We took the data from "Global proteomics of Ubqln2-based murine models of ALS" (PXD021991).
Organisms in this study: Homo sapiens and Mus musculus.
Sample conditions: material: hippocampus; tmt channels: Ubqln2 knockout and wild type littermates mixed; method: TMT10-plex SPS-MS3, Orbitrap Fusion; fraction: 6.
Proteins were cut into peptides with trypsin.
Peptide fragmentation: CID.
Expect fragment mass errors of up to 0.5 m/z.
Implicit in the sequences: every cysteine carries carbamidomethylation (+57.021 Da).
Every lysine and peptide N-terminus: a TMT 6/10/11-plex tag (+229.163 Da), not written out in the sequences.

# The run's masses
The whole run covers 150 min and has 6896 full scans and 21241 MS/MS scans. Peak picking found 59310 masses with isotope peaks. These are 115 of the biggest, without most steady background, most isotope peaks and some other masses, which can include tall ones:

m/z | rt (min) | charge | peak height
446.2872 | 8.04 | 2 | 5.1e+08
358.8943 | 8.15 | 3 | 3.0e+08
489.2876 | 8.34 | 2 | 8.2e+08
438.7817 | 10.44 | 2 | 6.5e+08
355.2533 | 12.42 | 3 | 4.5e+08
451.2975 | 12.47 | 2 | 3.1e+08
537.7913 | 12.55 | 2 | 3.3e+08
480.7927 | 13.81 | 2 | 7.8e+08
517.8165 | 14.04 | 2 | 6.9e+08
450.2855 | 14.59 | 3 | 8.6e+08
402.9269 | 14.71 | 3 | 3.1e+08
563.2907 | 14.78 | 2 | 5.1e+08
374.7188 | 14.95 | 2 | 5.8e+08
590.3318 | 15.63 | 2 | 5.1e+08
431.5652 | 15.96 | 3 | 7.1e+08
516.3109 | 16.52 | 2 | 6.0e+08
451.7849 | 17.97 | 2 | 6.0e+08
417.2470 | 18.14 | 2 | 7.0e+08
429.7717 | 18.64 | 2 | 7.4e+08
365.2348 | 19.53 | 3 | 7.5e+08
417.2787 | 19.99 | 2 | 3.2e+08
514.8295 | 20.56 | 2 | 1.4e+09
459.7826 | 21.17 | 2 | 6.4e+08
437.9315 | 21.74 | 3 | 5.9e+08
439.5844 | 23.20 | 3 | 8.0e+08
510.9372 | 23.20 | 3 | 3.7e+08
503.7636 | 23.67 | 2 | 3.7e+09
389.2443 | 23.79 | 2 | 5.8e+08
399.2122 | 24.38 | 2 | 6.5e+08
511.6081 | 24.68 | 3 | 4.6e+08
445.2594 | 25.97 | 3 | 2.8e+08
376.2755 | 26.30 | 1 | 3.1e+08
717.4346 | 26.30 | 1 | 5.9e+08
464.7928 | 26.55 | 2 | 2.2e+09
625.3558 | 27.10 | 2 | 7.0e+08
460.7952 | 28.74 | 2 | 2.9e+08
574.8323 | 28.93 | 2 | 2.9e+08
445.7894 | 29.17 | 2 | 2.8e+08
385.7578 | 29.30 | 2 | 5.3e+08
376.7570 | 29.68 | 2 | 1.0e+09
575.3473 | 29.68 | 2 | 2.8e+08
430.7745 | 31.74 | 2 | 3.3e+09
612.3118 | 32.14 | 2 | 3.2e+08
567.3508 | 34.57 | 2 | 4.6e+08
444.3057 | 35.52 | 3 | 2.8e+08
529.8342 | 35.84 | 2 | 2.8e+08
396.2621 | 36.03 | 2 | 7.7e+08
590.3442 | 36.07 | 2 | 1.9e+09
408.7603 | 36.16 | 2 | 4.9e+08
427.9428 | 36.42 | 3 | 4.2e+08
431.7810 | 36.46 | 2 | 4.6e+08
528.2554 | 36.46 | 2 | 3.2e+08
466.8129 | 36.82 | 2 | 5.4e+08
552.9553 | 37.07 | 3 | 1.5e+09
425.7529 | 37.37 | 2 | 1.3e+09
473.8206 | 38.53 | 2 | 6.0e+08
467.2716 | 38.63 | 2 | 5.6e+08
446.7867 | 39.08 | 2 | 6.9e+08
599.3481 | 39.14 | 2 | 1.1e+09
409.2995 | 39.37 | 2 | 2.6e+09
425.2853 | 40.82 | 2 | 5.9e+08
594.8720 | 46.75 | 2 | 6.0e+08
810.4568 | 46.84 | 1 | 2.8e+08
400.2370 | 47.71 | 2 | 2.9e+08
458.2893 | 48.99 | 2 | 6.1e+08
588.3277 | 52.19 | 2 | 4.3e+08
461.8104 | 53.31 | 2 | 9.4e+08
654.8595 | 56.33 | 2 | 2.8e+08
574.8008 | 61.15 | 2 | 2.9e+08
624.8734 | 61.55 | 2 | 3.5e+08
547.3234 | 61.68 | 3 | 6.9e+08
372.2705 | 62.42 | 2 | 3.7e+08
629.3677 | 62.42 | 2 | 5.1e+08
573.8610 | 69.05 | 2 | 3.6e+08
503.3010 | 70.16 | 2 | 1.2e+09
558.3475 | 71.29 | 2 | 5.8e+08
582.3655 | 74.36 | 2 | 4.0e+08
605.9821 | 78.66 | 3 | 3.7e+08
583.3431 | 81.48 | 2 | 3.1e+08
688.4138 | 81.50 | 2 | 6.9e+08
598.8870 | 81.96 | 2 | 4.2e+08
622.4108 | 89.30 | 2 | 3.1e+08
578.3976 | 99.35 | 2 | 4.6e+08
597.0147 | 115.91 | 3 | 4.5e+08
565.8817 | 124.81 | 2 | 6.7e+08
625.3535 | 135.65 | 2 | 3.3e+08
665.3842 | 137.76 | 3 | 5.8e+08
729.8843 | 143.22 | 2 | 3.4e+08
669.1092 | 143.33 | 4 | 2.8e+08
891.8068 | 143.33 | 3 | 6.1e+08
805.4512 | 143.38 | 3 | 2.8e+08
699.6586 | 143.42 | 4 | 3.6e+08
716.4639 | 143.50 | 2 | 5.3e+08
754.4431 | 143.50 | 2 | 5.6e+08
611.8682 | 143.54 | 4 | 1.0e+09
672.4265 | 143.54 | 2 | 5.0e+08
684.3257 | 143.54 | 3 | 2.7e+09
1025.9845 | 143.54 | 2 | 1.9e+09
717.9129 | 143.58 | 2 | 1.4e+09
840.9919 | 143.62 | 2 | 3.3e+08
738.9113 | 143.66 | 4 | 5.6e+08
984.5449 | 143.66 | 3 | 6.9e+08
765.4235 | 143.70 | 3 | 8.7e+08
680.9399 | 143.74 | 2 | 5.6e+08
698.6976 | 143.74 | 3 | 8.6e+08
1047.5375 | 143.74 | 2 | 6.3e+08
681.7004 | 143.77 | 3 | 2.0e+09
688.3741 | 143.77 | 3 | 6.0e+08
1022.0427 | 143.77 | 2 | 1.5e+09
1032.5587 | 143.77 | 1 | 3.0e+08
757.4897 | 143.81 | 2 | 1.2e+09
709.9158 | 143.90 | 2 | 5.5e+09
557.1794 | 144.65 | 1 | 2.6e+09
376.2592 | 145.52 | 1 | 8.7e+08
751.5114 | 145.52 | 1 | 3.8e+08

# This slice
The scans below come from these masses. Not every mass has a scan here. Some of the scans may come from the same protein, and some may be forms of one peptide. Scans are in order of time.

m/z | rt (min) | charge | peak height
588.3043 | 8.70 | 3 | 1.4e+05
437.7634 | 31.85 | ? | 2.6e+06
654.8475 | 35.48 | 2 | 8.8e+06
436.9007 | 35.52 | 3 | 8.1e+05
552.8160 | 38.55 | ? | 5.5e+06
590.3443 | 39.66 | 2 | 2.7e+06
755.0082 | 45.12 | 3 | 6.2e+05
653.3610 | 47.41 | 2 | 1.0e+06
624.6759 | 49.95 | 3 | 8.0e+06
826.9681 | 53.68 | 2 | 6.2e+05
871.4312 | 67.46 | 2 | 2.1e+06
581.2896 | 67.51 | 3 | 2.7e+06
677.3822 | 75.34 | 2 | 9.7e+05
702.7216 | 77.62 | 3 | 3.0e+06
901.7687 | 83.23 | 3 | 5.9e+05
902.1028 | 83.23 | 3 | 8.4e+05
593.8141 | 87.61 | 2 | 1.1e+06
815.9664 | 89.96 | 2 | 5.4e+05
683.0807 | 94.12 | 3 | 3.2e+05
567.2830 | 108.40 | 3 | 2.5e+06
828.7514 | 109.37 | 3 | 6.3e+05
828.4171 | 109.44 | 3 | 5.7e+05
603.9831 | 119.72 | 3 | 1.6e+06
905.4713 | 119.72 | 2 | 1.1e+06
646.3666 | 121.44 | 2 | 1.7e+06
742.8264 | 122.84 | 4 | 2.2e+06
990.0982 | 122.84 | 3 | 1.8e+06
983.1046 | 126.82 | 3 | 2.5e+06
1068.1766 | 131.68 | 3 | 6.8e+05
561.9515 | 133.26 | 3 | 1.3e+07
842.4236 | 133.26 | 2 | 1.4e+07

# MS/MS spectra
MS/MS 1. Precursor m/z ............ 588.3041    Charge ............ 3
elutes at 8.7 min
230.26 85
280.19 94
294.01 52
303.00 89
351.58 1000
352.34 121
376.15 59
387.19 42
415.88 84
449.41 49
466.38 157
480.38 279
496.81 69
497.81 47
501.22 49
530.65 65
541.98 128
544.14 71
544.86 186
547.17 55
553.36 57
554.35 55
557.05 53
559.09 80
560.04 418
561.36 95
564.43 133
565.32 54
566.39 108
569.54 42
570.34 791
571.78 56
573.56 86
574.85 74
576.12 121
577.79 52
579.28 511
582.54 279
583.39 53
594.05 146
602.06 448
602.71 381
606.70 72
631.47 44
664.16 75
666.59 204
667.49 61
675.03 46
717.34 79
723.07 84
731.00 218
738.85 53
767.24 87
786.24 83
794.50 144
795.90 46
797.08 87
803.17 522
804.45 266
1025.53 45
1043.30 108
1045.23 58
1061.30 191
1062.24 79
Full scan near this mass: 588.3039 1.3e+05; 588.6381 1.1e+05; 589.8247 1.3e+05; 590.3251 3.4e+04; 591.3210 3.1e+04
Proposed sequence: KDQEEDEQQR
Confidence: 99%
Annotation: 303.00 = y2; 351.58 = b2^2; 415.88 = b3^2; 480.38 = b4^2; 544.86 = b5^2; 560.04 = y4; 582.54 = precursor-18^3; 602.06 = b6^2; 666.59 = b7^2; 731.00 = b8^2; 804.45 = y6; 1043.30 = y8-18; 1061.30 = y8; 1062.24 = y8+i

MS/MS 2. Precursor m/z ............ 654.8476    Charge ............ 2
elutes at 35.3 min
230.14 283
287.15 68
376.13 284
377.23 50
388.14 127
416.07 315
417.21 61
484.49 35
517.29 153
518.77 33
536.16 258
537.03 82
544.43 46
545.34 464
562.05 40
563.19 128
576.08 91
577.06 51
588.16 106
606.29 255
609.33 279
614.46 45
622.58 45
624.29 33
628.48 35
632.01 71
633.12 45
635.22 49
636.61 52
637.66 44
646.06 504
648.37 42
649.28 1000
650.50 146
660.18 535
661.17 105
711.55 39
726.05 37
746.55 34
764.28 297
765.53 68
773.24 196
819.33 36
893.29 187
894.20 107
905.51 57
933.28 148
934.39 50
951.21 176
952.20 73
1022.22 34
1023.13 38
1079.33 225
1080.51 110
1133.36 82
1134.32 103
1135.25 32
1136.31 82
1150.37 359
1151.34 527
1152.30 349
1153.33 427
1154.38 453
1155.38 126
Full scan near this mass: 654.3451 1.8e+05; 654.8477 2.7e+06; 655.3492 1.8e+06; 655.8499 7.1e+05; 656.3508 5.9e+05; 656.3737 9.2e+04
Proposed sequence: GEEDLCK
Confidence: 99%
Annotation: 287.15 = b1; 376.13 = y1; 377.23 = y1+i; 388.14 = a2; 416.07 = b2; 417.21 = b2+i; 517.29 = a3; 536.16 = y2; 537.03 = y2+i; 545.34 = b3; 646.06 = precursor-18^2; 649.28 = y3; 660.18 = b4; 661.17 = b4+i; 764.28 = y4; 773.24 = b5; 893.29 = y5; 894.20 = y5+i; 933.28 = b6; 934.39 = b6+i

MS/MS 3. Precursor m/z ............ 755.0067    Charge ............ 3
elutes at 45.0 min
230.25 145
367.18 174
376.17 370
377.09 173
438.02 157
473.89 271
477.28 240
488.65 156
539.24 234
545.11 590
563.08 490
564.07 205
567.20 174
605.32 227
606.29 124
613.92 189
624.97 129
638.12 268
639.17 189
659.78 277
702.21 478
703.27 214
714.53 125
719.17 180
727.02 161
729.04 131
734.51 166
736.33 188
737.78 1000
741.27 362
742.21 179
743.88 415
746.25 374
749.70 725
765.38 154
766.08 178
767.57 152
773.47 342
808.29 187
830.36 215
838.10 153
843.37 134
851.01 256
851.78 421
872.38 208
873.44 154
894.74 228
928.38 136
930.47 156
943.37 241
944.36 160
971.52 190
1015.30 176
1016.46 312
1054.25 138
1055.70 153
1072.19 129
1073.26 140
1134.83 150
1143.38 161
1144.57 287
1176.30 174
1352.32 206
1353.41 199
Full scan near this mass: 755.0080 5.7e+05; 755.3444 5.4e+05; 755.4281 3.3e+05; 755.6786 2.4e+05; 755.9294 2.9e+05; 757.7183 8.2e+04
Proposed sequence: FADGCGHNCSYCQTK
Confidence: 99%
Annotation: 376.17 = y1; 477.28 = y2; 545.11 = b8^2; 563.08 = b3; 564.07 = b3+i; 605.32 = y3; 624.97 = b9^2; 741.27 = b11-18^2 or b11-17^2; 749.70 = b11^2; 765.38 = y4; 851.01 = y12^2; 928.38 = y5; 1015.30 = y6

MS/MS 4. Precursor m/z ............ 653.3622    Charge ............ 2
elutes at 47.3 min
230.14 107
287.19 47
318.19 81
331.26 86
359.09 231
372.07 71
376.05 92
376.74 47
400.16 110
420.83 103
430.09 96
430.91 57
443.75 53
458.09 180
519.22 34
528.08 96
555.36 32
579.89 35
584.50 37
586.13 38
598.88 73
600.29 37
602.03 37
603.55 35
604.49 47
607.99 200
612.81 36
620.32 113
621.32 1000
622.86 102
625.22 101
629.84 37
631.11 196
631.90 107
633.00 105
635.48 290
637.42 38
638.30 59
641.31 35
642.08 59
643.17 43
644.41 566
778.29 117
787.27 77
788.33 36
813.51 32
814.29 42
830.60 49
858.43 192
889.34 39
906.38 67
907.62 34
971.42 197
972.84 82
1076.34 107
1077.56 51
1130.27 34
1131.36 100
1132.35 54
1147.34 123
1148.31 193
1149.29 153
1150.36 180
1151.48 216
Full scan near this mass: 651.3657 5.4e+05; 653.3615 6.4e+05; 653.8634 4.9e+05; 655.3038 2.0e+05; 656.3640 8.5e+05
Proposed sequence: GLQGTTALCR
Confidence: 99%
Annotation: 287.19 = b1; 400.16 = b2; 430.09 = y3-18; 519.22 = y4; 620.32 = y5; 644.41 = precursor-18^2; 778.29 = y7; 787.27 = b6; 788.33 = b6+i; 858.43 = b7; 889.34 = y8-17; 906.38 = y8; 971.42 = b8; 1131.36 = b9; 1132.35 = b9+i

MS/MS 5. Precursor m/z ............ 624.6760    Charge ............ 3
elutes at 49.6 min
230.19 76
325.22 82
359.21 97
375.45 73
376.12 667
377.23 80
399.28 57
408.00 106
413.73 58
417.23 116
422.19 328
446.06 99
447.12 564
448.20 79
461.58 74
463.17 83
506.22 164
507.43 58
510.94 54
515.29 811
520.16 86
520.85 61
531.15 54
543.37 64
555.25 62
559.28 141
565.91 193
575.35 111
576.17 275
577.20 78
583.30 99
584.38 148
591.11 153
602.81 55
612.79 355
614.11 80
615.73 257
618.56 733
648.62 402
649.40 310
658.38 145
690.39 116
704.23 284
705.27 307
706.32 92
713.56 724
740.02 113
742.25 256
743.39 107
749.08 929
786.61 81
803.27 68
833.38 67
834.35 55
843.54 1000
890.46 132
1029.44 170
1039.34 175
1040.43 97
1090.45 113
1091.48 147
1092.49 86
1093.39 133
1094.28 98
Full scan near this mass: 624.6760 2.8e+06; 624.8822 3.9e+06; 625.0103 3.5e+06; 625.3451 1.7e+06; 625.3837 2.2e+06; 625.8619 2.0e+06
Proposed sequence: SPEAQTPVQEEAK
Confidence: 99%
Annotation: 376.12 = y1; 377.23 = y1+i; 417.23 = y5^2; 422.19 = b6^2; 447.12 = y2; 448.20 = y2+i; 461.58 = b7-18^2; 506.22 = y7-18^2; 515.29 = y7^2; 520.16 = b8^2; 565.91 = y8^2; 575.35 = b9-18^2; 576.17 = y3; 577.20 = y3+i; 584.38 = b9^2; 614.11 = b4; 618.56 = precursor-18^3; 648.62 = b10^2; 704.23 = b11-18^2; 705.27 = y4; 706.32 = y4+i; 713.56 = b11^2; 742.25 = b5; 743.39 = b5+i; 749.08 = b12^2; 833.38 = y5; 1029.44 = y7; 1039.34 = b8; 1040.43 = b8+i

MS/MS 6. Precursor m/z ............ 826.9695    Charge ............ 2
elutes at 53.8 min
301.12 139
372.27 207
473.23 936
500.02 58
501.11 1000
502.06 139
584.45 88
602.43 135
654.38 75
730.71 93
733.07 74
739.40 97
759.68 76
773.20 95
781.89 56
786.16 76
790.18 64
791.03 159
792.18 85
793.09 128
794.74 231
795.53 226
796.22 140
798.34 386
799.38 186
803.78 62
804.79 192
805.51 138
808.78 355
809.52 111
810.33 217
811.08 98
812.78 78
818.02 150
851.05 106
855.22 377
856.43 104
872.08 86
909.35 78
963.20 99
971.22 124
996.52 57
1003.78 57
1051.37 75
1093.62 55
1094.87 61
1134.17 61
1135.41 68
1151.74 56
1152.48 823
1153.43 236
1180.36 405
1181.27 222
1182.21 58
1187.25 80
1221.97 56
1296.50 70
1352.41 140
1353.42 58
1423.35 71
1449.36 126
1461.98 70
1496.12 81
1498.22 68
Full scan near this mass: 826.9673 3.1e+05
Proposed sequence: AAEPQEPVEPK
Confidence: 98%
Annotation: 301.12 = b1; 372.27 = b2; 473.23 = y2 or a3; 501.11 = b3; 502.06 = b3+i; 602.43 = y3; 798.34 = y5; 799.38 = y5+i; 818.02 = precursor-18^2; 855.22 = b6; 909.35 = y6-18; 1051.37 = b8; 1135.41 = y8-17; 1152.48 = y8; 1153.43 = y8+i; 1180.36 = b9; 1181.27 = b9+i; 1352.41 = y10; 1353.42 = y10+i

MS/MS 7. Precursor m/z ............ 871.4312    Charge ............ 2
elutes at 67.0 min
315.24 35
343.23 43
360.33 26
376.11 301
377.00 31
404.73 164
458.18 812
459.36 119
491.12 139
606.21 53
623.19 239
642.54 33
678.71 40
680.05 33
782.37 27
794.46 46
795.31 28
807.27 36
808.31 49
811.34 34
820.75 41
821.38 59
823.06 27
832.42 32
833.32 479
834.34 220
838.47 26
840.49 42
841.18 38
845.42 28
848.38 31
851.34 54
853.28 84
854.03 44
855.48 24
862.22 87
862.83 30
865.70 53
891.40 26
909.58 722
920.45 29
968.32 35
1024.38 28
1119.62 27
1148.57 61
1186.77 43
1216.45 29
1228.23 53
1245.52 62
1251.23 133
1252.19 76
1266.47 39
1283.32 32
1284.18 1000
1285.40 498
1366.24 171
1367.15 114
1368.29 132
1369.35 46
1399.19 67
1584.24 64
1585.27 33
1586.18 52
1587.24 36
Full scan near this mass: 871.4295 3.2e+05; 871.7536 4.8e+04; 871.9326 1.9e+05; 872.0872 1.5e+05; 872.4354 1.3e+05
Proposed sequence: LDPYDSSEDDK
Confidence: 99%
Annotation: 315.24 = a1; 343.23 = b1; 376.11 = y1; 377.00 = y1+i; 458.18 = b2; 459.36 = b2+i; 491.12 = y2; 606.21 = y3; 833.32 = b5; 834.34 = b5+i; 862.22 = precursor-18^2; 891.40 = y6-18; 909.58 = y6; 920.45 = b6; 1024.38 = y7; 1251.23 = b9; 1252.19 = b9+i; 1266.47 = y9-18; 1284.18 = y9; 1366.24 = b10; 1367.15 = b10+i

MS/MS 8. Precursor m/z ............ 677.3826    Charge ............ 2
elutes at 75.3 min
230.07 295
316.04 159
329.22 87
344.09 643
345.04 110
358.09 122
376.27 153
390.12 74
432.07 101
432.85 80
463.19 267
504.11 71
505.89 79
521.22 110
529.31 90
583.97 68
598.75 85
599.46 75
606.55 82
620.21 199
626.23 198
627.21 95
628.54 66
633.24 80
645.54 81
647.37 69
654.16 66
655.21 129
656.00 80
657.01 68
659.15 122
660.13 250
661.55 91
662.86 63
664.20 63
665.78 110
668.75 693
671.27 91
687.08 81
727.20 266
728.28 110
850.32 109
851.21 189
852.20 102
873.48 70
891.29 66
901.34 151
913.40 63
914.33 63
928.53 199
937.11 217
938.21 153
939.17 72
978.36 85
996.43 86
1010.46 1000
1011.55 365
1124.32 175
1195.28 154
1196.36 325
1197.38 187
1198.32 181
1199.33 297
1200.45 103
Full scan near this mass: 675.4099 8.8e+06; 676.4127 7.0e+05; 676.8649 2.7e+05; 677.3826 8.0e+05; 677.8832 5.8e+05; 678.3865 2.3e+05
Proposed sequence: NPWTYSK
Confidence: 99%
Annotation: 316.04 = a1; 344.09 = b1; 358.09 = y1-18; 376.27 = y1; 463.19 = y2; 505.89 = y6^2; 626.23 = y3; 627.21 = b3; 668.75 = precursor-18^2; 727.20 = y4; 873.48 = b5-18; 891.29 = b5; 913.40 = y5; 978.36 = b6; 1010.46 = y6; 1011.55 = y6+i

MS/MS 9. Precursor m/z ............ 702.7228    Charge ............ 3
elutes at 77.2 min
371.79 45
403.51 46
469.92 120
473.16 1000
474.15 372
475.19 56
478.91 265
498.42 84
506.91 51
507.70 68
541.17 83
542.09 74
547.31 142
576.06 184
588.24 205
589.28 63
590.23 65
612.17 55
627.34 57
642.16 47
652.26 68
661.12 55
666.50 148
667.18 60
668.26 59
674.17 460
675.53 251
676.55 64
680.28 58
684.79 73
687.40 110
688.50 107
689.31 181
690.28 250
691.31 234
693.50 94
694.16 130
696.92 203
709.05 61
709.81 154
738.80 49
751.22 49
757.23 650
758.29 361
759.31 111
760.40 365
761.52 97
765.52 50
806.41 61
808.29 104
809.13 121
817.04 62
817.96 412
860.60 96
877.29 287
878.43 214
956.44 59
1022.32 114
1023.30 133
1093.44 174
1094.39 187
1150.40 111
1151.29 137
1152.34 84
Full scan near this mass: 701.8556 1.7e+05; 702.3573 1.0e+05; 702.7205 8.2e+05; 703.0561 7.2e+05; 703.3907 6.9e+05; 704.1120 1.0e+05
Proposed sequence: EPETAPPAAGPVATDPK
Confidence: 99%
Annotation: 473.16 = y2; 474.15 = y2+i; 478.91 = y7^2; 507.70 = y8^2; 547.31 = b9^2; 588.24 = y3; 589.28 = y3+i; 674.17 = b12^2; 675.53 = y12^2; 689.31 = y4; 696.92 = precursor-18^3; 709.81 = b13^2; 757.23 = b5; 758.29 = b5+i; 760.40 = y5; 808.29 = b15-18^2; 956.44 = y7; 1022.32 = b8; 1093.44 = b9; 1150.40 = b10

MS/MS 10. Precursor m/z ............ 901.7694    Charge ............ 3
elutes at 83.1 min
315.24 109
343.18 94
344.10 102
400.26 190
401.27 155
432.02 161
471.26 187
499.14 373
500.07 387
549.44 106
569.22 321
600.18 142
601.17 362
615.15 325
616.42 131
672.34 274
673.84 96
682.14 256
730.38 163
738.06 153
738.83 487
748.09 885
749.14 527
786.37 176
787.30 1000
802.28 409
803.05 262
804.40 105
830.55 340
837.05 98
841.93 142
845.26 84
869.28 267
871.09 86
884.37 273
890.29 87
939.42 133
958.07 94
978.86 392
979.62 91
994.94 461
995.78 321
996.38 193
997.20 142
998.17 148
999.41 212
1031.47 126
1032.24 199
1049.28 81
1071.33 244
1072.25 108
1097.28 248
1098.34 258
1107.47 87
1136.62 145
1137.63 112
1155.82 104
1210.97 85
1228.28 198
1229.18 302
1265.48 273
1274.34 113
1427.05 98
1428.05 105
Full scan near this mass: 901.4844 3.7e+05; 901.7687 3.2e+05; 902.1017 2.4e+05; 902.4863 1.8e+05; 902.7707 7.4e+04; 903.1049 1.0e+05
Proposed sequence: NTSSEPPEYQLMTGEQIHQER
Confidence: 99%
Annotation: 344.10 = b1; 432.02 = y3; 569.22 = y4; 601.17 = b4-18; 615.15 = y10^2; 682.14 = y5; 738.83 = b11^2; 748.09 = b5; 749.14 = b5+i; 787.30 = y20^3; 845.26 = b6; 939.42 = y7; 978.86 = y16^2; 996.38 = y8; 997.20 = y8+i; 1071.33 = b8; 1072.25 = b8+i; 1097.28 = y9; 1136.62 = b18^2; 1228.28 = y10

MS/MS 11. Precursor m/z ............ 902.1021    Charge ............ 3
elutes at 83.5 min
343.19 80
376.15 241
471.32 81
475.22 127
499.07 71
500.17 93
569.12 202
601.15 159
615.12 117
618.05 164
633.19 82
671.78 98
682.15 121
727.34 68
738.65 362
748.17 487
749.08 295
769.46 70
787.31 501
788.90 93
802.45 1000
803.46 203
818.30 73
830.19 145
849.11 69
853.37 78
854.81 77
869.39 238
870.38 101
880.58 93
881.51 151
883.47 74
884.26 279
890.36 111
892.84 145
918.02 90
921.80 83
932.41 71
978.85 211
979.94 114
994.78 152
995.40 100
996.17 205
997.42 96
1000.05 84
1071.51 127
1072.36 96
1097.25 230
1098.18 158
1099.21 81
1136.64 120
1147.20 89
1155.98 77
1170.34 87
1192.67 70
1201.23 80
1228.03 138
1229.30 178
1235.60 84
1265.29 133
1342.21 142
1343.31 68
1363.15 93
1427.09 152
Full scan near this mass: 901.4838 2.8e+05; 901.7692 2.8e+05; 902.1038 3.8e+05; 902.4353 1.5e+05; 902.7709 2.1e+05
Proposed sequence: NTSSEPPEYQLMTGEQIHQER with an M+1 precursor
Confidence: 85%
Other contenders: NTSSEPPEYQLMTGEQ[+0.9840]IHQER, 10%
Annotation for the first candidate: 499.07 = y8^2; 569.12 = y4; 601.15 = b4-18; 615.12 = y10^2; 682.15 = y5; 738.65 = b11^2; 748.17 = b5; 749.08 = b5+i; 787.31 = y20^3; 854.81 = b13^2; 881.51 = y14^2; 978.85 = y16^2; 996.17 = y8; 1071.51 = b8; 1072.36 = b8+i; 1097.25 = y9; 1098.18 = y9+i; 1136.64 = b18^2; 1265.29 = b20^2

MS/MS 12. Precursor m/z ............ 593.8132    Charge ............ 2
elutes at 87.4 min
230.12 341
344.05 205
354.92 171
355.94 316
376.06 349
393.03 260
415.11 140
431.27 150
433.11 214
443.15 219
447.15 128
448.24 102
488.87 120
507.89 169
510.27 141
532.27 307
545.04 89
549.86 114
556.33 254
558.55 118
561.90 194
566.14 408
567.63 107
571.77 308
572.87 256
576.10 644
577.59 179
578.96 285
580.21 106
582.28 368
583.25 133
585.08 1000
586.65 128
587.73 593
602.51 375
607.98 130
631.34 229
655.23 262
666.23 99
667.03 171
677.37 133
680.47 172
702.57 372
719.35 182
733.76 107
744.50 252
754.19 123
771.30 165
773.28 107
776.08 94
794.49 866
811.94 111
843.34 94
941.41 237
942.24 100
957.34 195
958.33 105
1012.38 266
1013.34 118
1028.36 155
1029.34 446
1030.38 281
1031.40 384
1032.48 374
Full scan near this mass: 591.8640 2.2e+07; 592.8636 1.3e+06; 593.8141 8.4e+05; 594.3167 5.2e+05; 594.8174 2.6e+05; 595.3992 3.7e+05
Proposed sequence: YWTNFAR
Confidence: 98%
Annotation: 393.03 = y3 or b1; 585.08 = precursor-18^2; 794.49 = y6 or b4; 941.41 = b5; 942.24 = b5+i; 1012.38 = b6; 1013.34 = b6+i

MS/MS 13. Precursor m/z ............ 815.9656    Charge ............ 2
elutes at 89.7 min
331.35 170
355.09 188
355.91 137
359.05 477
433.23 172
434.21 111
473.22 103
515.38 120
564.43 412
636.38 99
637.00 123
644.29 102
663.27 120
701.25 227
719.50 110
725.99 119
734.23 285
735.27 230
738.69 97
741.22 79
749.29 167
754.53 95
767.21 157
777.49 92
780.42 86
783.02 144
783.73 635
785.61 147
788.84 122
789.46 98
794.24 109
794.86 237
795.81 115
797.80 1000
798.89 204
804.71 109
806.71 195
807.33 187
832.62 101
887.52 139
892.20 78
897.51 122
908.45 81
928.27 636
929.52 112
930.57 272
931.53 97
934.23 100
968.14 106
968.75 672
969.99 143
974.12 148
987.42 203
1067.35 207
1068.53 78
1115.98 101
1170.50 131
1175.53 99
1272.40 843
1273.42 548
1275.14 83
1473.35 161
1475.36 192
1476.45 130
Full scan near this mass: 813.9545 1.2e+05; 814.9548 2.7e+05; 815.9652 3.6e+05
Proposed sequence: EPSTGPVAVMGK
Confidence: 99%
Annotation: 359.05 = b1; 433.23 = y2; 515.38 = a3; 564.43 = y3; 637.00 = y11^2; 644.29 = b4; 663.27 = y4; 701.25 = b5; 734.23 = y5; 780.42 = b6-18; 806.71 = precursor-18^2; 897.51 = b7; 930.57 = y7; 931.53 = y7+i; 987.42 = y8; 1067.35 = b9; 1068.53 = b9+i; 1175.53 = y10; 1272.40 = y11; 1273.42 = y11+i

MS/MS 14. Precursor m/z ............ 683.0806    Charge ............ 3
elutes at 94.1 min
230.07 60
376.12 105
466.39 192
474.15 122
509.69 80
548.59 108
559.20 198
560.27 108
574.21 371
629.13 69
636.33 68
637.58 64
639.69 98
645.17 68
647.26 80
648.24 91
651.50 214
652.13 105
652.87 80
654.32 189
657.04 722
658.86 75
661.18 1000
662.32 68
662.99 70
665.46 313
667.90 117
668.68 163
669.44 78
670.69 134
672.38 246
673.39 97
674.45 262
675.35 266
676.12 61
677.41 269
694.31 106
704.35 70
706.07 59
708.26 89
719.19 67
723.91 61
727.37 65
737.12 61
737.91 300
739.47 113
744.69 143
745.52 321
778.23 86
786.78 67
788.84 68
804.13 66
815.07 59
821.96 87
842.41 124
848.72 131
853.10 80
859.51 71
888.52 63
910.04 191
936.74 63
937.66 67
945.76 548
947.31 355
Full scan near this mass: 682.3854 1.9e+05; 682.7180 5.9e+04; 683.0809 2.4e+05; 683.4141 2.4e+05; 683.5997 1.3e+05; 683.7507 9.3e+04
Proposed sequence: TLDTEVVEKPTK
Confidence: 90%
Annotation: 376.12 = y1; 466.39 = y4^2; 559.20 = b3 or b8^2; 574.21 = y3; 677.41 = precursor-18^3; 694.31 = y8^2; 737.91 = b9^2; 888.52 = b6

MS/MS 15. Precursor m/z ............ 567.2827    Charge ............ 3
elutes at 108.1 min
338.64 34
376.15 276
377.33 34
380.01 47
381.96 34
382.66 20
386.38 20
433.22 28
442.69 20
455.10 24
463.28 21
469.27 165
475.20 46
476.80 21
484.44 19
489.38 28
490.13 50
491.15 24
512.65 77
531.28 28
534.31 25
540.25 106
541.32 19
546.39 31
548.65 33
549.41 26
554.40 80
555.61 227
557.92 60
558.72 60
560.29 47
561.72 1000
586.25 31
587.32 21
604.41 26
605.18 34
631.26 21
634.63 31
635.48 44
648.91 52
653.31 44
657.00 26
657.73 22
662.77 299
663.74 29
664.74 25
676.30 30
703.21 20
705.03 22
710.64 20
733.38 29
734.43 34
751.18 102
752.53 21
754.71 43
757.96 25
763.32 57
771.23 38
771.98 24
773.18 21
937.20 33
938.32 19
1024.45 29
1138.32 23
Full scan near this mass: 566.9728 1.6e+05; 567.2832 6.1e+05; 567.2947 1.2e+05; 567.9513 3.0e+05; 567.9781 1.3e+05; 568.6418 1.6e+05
Proposed sequence: M[+15.9949]DCVWSNWK
Confidence: 99%
Annotation: 376.15 = y1; 377.33 = y1+i; 469.27 = b5^2; 662.77 = b8^2 or y8^2; 676.30 = y3; 751.18 = b4; 763.32 = y4; 937.20 = b5; 938.32 = b5+i; 1024.45 = b6; 1138.32 = b7

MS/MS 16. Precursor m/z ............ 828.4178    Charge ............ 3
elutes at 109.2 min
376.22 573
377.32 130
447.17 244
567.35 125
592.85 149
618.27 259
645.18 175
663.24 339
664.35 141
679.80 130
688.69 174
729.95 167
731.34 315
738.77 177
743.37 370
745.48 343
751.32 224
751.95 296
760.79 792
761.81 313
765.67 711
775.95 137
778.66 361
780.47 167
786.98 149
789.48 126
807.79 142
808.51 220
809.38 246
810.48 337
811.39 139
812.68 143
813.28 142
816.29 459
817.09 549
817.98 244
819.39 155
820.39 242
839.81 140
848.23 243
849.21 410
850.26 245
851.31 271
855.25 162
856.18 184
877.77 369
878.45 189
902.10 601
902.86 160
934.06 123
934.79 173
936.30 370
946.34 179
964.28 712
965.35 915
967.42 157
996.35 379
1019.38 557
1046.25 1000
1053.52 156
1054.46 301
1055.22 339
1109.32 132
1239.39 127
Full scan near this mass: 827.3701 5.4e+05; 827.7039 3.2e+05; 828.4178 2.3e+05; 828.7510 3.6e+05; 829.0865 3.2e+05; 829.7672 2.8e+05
Proposed sequence: EEYEALPEGQTASWDTAK
Confidence: 90%
Annotation: 376.22 = y1; 377.32 = y1+i; 447.17 = y2; 645.18 = y4-18; 663.24 = y4; 664.35 = y4+i; 688.69 = b10^2; 738.77 = b11^2; 760.79 = y12^2; 817.09 = y13^2; 849.21 = y5; 850.26 = y5+i; 851.31 = b5; 936.30 = y6; 946.34 = b6-18; 964.28 = b6; 1019.38 = b16^2; 1054.46 = b17^2

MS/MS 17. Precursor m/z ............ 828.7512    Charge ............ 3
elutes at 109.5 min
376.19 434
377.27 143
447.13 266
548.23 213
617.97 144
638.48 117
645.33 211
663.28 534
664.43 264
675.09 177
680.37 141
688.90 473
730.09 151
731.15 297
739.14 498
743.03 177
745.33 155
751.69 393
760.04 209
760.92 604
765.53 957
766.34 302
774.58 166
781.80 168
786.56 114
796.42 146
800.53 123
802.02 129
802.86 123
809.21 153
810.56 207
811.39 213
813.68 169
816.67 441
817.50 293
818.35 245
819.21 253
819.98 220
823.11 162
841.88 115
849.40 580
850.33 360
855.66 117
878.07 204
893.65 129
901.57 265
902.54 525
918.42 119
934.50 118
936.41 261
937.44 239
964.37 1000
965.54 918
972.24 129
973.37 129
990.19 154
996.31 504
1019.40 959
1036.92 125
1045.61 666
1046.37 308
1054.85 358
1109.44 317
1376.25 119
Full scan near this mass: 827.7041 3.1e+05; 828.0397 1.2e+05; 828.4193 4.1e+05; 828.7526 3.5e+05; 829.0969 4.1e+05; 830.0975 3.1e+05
Proposed sequence: EEYEALPEGQTASWDTAK with an M+1 precursor
Confidence: 65%
Other contenders: EEYEALPEGQ[+0.9840]TASWDTAK, 25%
Annotation for the first candidate: 376.19 = y1; 377.27 = y1+i; 447.13 = y2; 548.23 = y3; 645.33 = y4-18; 663.28 = y4; 664.43 = y4+i; 739.14 = b11^2; 765.53 = b12-18^2; 774.58 = b12^2; 816.67 = y13^2; 849.40 = y5; 850.33 = y5+i; 918.42 = y6-18; 936.41 = y6; 964.37 = b6; 1019.40 = b16^2; 1045.61 = b17-18^2; 1054.85 = b17^2

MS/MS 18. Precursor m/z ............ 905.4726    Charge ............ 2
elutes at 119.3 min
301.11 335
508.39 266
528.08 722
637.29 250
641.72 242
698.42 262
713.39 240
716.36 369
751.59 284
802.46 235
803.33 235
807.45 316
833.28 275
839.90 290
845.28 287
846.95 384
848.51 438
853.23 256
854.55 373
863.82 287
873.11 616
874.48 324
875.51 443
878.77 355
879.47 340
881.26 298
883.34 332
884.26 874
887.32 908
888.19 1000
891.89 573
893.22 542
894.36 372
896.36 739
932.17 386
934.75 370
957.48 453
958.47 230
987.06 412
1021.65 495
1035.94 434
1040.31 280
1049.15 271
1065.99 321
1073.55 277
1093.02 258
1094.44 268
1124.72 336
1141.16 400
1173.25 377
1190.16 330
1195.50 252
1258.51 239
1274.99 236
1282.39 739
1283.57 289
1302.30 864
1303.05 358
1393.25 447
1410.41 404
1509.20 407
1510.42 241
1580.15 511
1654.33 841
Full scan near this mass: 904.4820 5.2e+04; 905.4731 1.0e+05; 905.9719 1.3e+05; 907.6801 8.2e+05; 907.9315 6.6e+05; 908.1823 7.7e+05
Proposed sequence: AVQSTLQSEEWFR
Confidence: 99%
Annotation: 301.11 = b1; 528.08 = b3; 637.29 = y4; 641.72 = y10^2; 698.42 = b5-18; 716.36 = b5; 853.23 = y6; 896.36 = precursor-18^2; 957.48 = b7; 958.47 = b7+i; 1094.44 = y8; 1173.25 = b9; 1195.50 = y9; 1282.39 = y10; 1283.57 = y10+i; 1302.30 = b10; 1410.41 = y11

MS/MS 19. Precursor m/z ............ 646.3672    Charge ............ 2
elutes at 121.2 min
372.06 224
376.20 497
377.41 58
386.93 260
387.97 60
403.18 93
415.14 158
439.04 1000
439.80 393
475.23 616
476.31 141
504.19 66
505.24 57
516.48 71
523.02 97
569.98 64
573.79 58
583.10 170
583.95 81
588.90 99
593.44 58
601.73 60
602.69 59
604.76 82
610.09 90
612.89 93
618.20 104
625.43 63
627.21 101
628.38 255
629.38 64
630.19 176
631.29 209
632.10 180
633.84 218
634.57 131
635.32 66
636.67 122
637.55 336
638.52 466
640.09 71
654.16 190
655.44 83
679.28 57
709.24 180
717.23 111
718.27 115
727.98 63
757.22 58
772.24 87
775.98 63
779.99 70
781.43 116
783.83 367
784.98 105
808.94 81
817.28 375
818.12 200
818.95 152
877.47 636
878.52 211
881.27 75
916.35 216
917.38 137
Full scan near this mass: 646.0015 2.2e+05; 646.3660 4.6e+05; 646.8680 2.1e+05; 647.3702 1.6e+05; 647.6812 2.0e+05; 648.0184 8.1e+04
Proposed sequence: no peptide assigned

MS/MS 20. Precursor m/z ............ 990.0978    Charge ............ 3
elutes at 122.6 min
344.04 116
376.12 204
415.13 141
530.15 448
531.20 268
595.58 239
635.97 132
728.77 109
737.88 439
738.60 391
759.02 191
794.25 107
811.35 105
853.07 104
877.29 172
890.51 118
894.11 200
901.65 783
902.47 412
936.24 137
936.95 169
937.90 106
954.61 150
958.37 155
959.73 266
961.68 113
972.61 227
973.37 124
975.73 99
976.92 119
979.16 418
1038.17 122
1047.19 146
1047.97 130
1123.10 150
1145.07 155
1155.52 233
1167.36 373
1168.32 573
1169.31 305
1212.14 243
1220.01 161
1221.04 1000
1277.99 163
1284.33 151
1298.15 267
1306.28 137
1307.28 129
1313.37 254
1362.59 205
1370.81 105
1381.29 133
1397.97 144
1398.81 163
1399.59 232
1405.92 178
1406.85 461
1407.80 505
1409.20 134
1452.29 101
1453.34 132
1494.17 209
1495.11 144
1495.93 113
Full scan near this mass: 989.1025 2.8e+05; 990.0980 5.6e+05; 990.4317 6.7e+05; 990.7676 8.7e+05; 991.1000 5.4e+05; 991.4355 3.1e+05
Proposed sequence: NADMSEDMQQDAVDCATQAMEK, carrying a sodium ion in place of a proton (+21.982 Da) at an undetermined site
Confidence: 90%
Annotation: 344.04 = b1; 376.12 = y1; 415.13 = b2; 530.15 = b3; 759.02 = b11^2; 794.25 = b12^2; 877.29 = b6; 901.65 = b14^2; 936.24 = y6; 1167.36 = y8; 1220.01 = y19^2; 1277.99 = y20^2; 1313.37 = y21^2

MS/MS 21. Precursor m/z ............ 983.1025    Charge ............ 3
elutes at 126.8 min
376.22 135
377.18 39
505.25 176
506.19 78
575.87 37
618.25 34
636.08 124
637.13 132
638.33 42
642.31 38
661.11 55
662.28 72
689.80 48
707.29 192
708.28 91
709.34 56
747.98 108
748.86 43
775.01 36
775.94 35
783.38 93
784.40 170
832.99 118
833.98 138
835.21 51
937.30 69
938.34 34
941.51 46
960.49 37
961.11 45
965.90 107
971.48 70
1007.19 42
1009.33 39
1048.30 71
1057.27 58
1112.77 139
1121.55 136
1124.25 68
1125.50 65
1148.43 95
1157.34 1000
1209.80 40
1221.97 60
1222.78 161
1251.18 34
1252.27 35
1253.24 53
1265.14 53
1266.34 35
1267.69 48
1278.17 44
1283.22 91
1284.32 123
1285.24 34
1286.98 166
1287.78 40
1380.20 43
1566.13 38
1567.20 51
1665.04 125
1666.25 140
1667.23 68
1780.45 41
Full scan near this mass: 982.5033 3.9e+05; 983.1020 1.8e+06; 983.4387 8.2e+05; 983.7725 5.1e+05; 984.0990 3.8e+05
Proposed sequence: N[+0.9840]ADMSEDMQQDAVDCATQAMEK
Confidence: 80%
Other contenders: NADMSEDMQQDAVDCATQ[+0.9840]AMEK, 10%
Annotation for the first candidate: 376.22 = y1; 377.18 = y1+i; 505.25 = y2; 506.19 = y2+i; 618.25 = y3-18; 662.28 = b4; 707.29 = y4; 708.28 = y4+i; 784.40 = y12^2; 1124.25 = b8; 1221.97 = b20^2; 1286.98 = b21^2

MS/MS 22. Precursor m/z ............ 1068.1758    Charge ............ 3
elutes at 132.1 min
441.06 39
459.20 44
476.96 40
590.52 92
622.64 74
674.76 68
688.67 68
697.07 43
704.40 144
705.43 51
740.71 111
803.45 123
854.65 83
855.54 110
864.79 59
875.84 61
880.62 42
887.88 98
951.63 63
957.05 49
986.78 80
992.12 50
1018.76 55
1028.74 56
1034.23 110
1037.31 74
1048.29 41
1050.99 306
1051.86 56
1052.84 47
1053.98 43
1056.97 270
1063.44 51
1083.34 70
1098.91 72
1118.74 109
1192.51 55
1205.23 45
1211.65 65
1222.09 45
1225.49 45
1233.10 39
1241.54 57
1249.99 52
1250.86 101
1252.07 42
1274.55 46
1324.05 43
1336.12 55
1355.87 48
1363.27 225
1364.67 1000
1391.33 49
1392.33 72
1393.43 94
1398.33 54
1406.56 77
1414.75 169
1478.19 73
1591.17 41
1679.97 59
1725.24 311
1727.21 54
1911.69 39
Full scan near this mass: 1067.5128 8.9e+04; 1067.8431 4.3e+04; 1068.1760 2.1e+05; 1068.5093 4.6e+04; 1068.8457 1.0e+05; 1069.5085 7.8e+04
Proposed sequence: unknown

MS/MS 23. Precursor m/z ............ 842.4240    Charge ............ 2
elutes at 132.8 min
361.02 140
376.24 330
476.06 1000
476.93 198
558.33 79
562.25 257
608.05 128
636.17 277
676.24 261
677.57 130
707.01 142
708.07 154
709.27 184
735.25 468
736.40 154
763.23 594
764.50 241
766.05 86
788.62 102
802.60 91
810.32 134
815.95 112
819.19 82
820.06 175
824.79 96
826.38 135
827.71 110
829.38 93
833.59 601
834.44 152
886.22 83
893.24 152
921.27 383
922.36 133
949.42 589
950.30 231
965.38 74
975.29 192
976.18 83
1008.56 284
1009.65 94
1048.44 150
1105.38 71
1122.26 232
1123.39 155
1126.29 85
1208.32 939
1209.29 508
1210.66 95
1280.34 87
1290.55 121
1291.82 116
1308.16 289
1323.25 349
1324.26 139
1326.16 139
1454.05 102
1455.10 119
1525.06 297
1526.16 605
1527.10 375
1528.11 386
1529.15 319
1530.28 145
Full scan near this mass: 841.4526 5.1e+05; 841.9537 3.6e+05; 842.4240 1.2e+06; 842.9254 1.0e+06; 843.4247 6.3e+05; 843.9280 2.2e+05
Compared with scan 15, the neutral mass is about 15.99 Da lighter. Recurring here: that scan's y1, y3 and y4. Moved by the same mass: scan 15's b4 to 735.25, b5 to 921.27, b7 to 1122.26.
Proposed sequence: MDCVWSNWK
Confidence: 99%
Annotation: 361.02 = b1; 376.24 = y1; 476.06 = b2; 476.93 = b2+i; 562.25 = y2; 608.05 = a3; 636.17 = b3; 676.24 = y3; 735.25 = b4; 736.40 = b4+i; 763.23 = y4; 833.59 = precursor-18^2; 921.27 = b5; 922.36 = b5+i; 949.42 = y5; 950.30 = y5+i; 1048.44 = y6; 1105.38 = b7-17; 1122.26 = b7; 1123.39 = b7+i; 1208.32 = y7; 1209.29 = y7+i; 1290.55 = b8-18; 1323.25 = y8; 1324.26 = y8+i

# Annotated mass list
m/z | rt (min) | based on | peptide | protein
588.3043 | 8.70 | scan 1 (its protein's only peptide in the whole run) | KDQEEDEQQR | Rabep1 (rests on one peptide)
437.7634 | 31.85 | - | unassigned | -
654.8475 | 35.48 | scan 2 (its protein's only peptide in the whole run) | GEEDLCK | Cadps2 (rests on one peptide)
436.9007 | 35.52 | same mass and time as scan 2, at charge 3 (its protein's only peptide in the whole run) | GEEDLCK | Cadps2 (rests on one peptide)
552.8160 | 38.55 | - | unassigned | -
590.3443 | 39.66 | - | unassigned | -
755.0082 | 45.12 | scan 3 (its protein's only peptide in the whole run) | FADGCGHNCSYCQTK | Rims2 (rests on one peptide)
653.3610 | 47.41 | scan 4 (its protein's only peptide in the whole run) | GLQGTTALCR | Hemk2 (rests on one peptide)
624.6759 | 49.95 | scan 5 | SPEAQTPVQEEAK | Nefh
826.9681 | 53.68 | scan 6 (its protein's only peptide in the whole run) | AAEPQEPVEPK | Tdg (rests on one peptide)
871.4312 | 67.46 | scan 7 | LDPYDSSEDDK | Septin4
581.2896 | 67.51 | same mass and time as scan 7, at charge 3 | LDPYDSSEDDK | Septin4
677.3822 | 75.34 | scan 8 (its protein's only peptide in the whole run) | NPWTYSK | Qrsl1 (rests on one peptide)
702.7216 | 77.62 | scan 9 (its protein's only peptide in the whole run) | EPETAPPAAGPVATDPK | UPF0235 protein C15orf40 homolog (Q9CRC3) (rests on one peptide)
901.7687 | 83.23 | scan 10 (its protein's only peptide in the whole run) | NTSSEPPEYQLMTGEQIHQER | Mtif3 (rests on one peptide)
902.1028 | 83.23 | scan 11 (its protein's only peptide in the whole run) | NTSSEPPEYQLMTGEQIHQER with an M+1 precursor | Mtif3 (rests on one peptide)
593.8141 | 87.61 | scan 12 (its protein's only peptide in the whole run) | YWTNFAR | Ache (or a close relative) (rests on one peptide)
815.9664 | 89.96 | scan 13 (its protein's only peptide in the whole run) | EPSTGPVAVMGK | Dnajb5 (rests on one peptide)
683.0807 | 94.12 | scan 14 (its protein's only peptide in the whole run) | TLDTEVVEKPTK | Nelfa (rests on one peptide)
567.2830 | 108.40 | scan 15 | M[+15.9949]DCVWSNWK | Rtn1
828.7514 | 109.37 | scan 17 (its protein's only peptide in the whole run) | EEYEALPEGQTASWDTAK with an M+1 precursor (uncertain) | Ptprt (rests on one peptide)
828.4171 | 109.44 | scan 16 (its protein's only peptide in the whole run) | EEYEALPEGQTASWDTAK | Ptprt (rests on one peptide)
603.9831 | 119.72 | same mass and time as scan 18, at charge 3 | AVQSTLQSEEWFR | Nefh
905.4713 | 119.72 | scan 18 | AVQSTLQSEEWFR | Nefh
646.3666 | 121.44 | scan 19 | unassigned | -
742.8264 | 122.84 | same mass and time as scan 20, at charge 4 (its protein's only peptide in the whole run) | NADMSEDMQQDAVDCATQAMEK, carrying a sodium ion in place of a proton (+21.982 Da) at an undetermined site | Dynll2 (rests on one peptide)
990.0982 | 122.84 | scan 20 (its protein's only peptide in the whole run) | NADMSEDMQQDAVDCATQAMEK, carrying a sodium ion in place of a proton (+21.982 Da) at an undetermined site | Dynll2 (rests on one peptide)
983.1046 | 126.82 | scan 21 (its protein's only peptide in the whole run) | N[+0.9840]ADMSEDMQQDAVDCATQAMEK (site uncertain) | Dynll2 (rests on one peptide)
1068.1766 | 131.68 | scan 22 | unassigned | -
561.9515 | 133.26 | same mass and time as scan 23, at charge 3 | MDCVWSNWK | Rtn1
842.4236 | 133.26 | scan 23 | MDCVWSNWK | Rtn1

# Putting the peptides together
- Scans 5 and 18: 2 peptides of Neurofilament heavy polypeptide (Nefh, P19246). These scans cover residues 280-292 and 834-846 of its 1090 residues.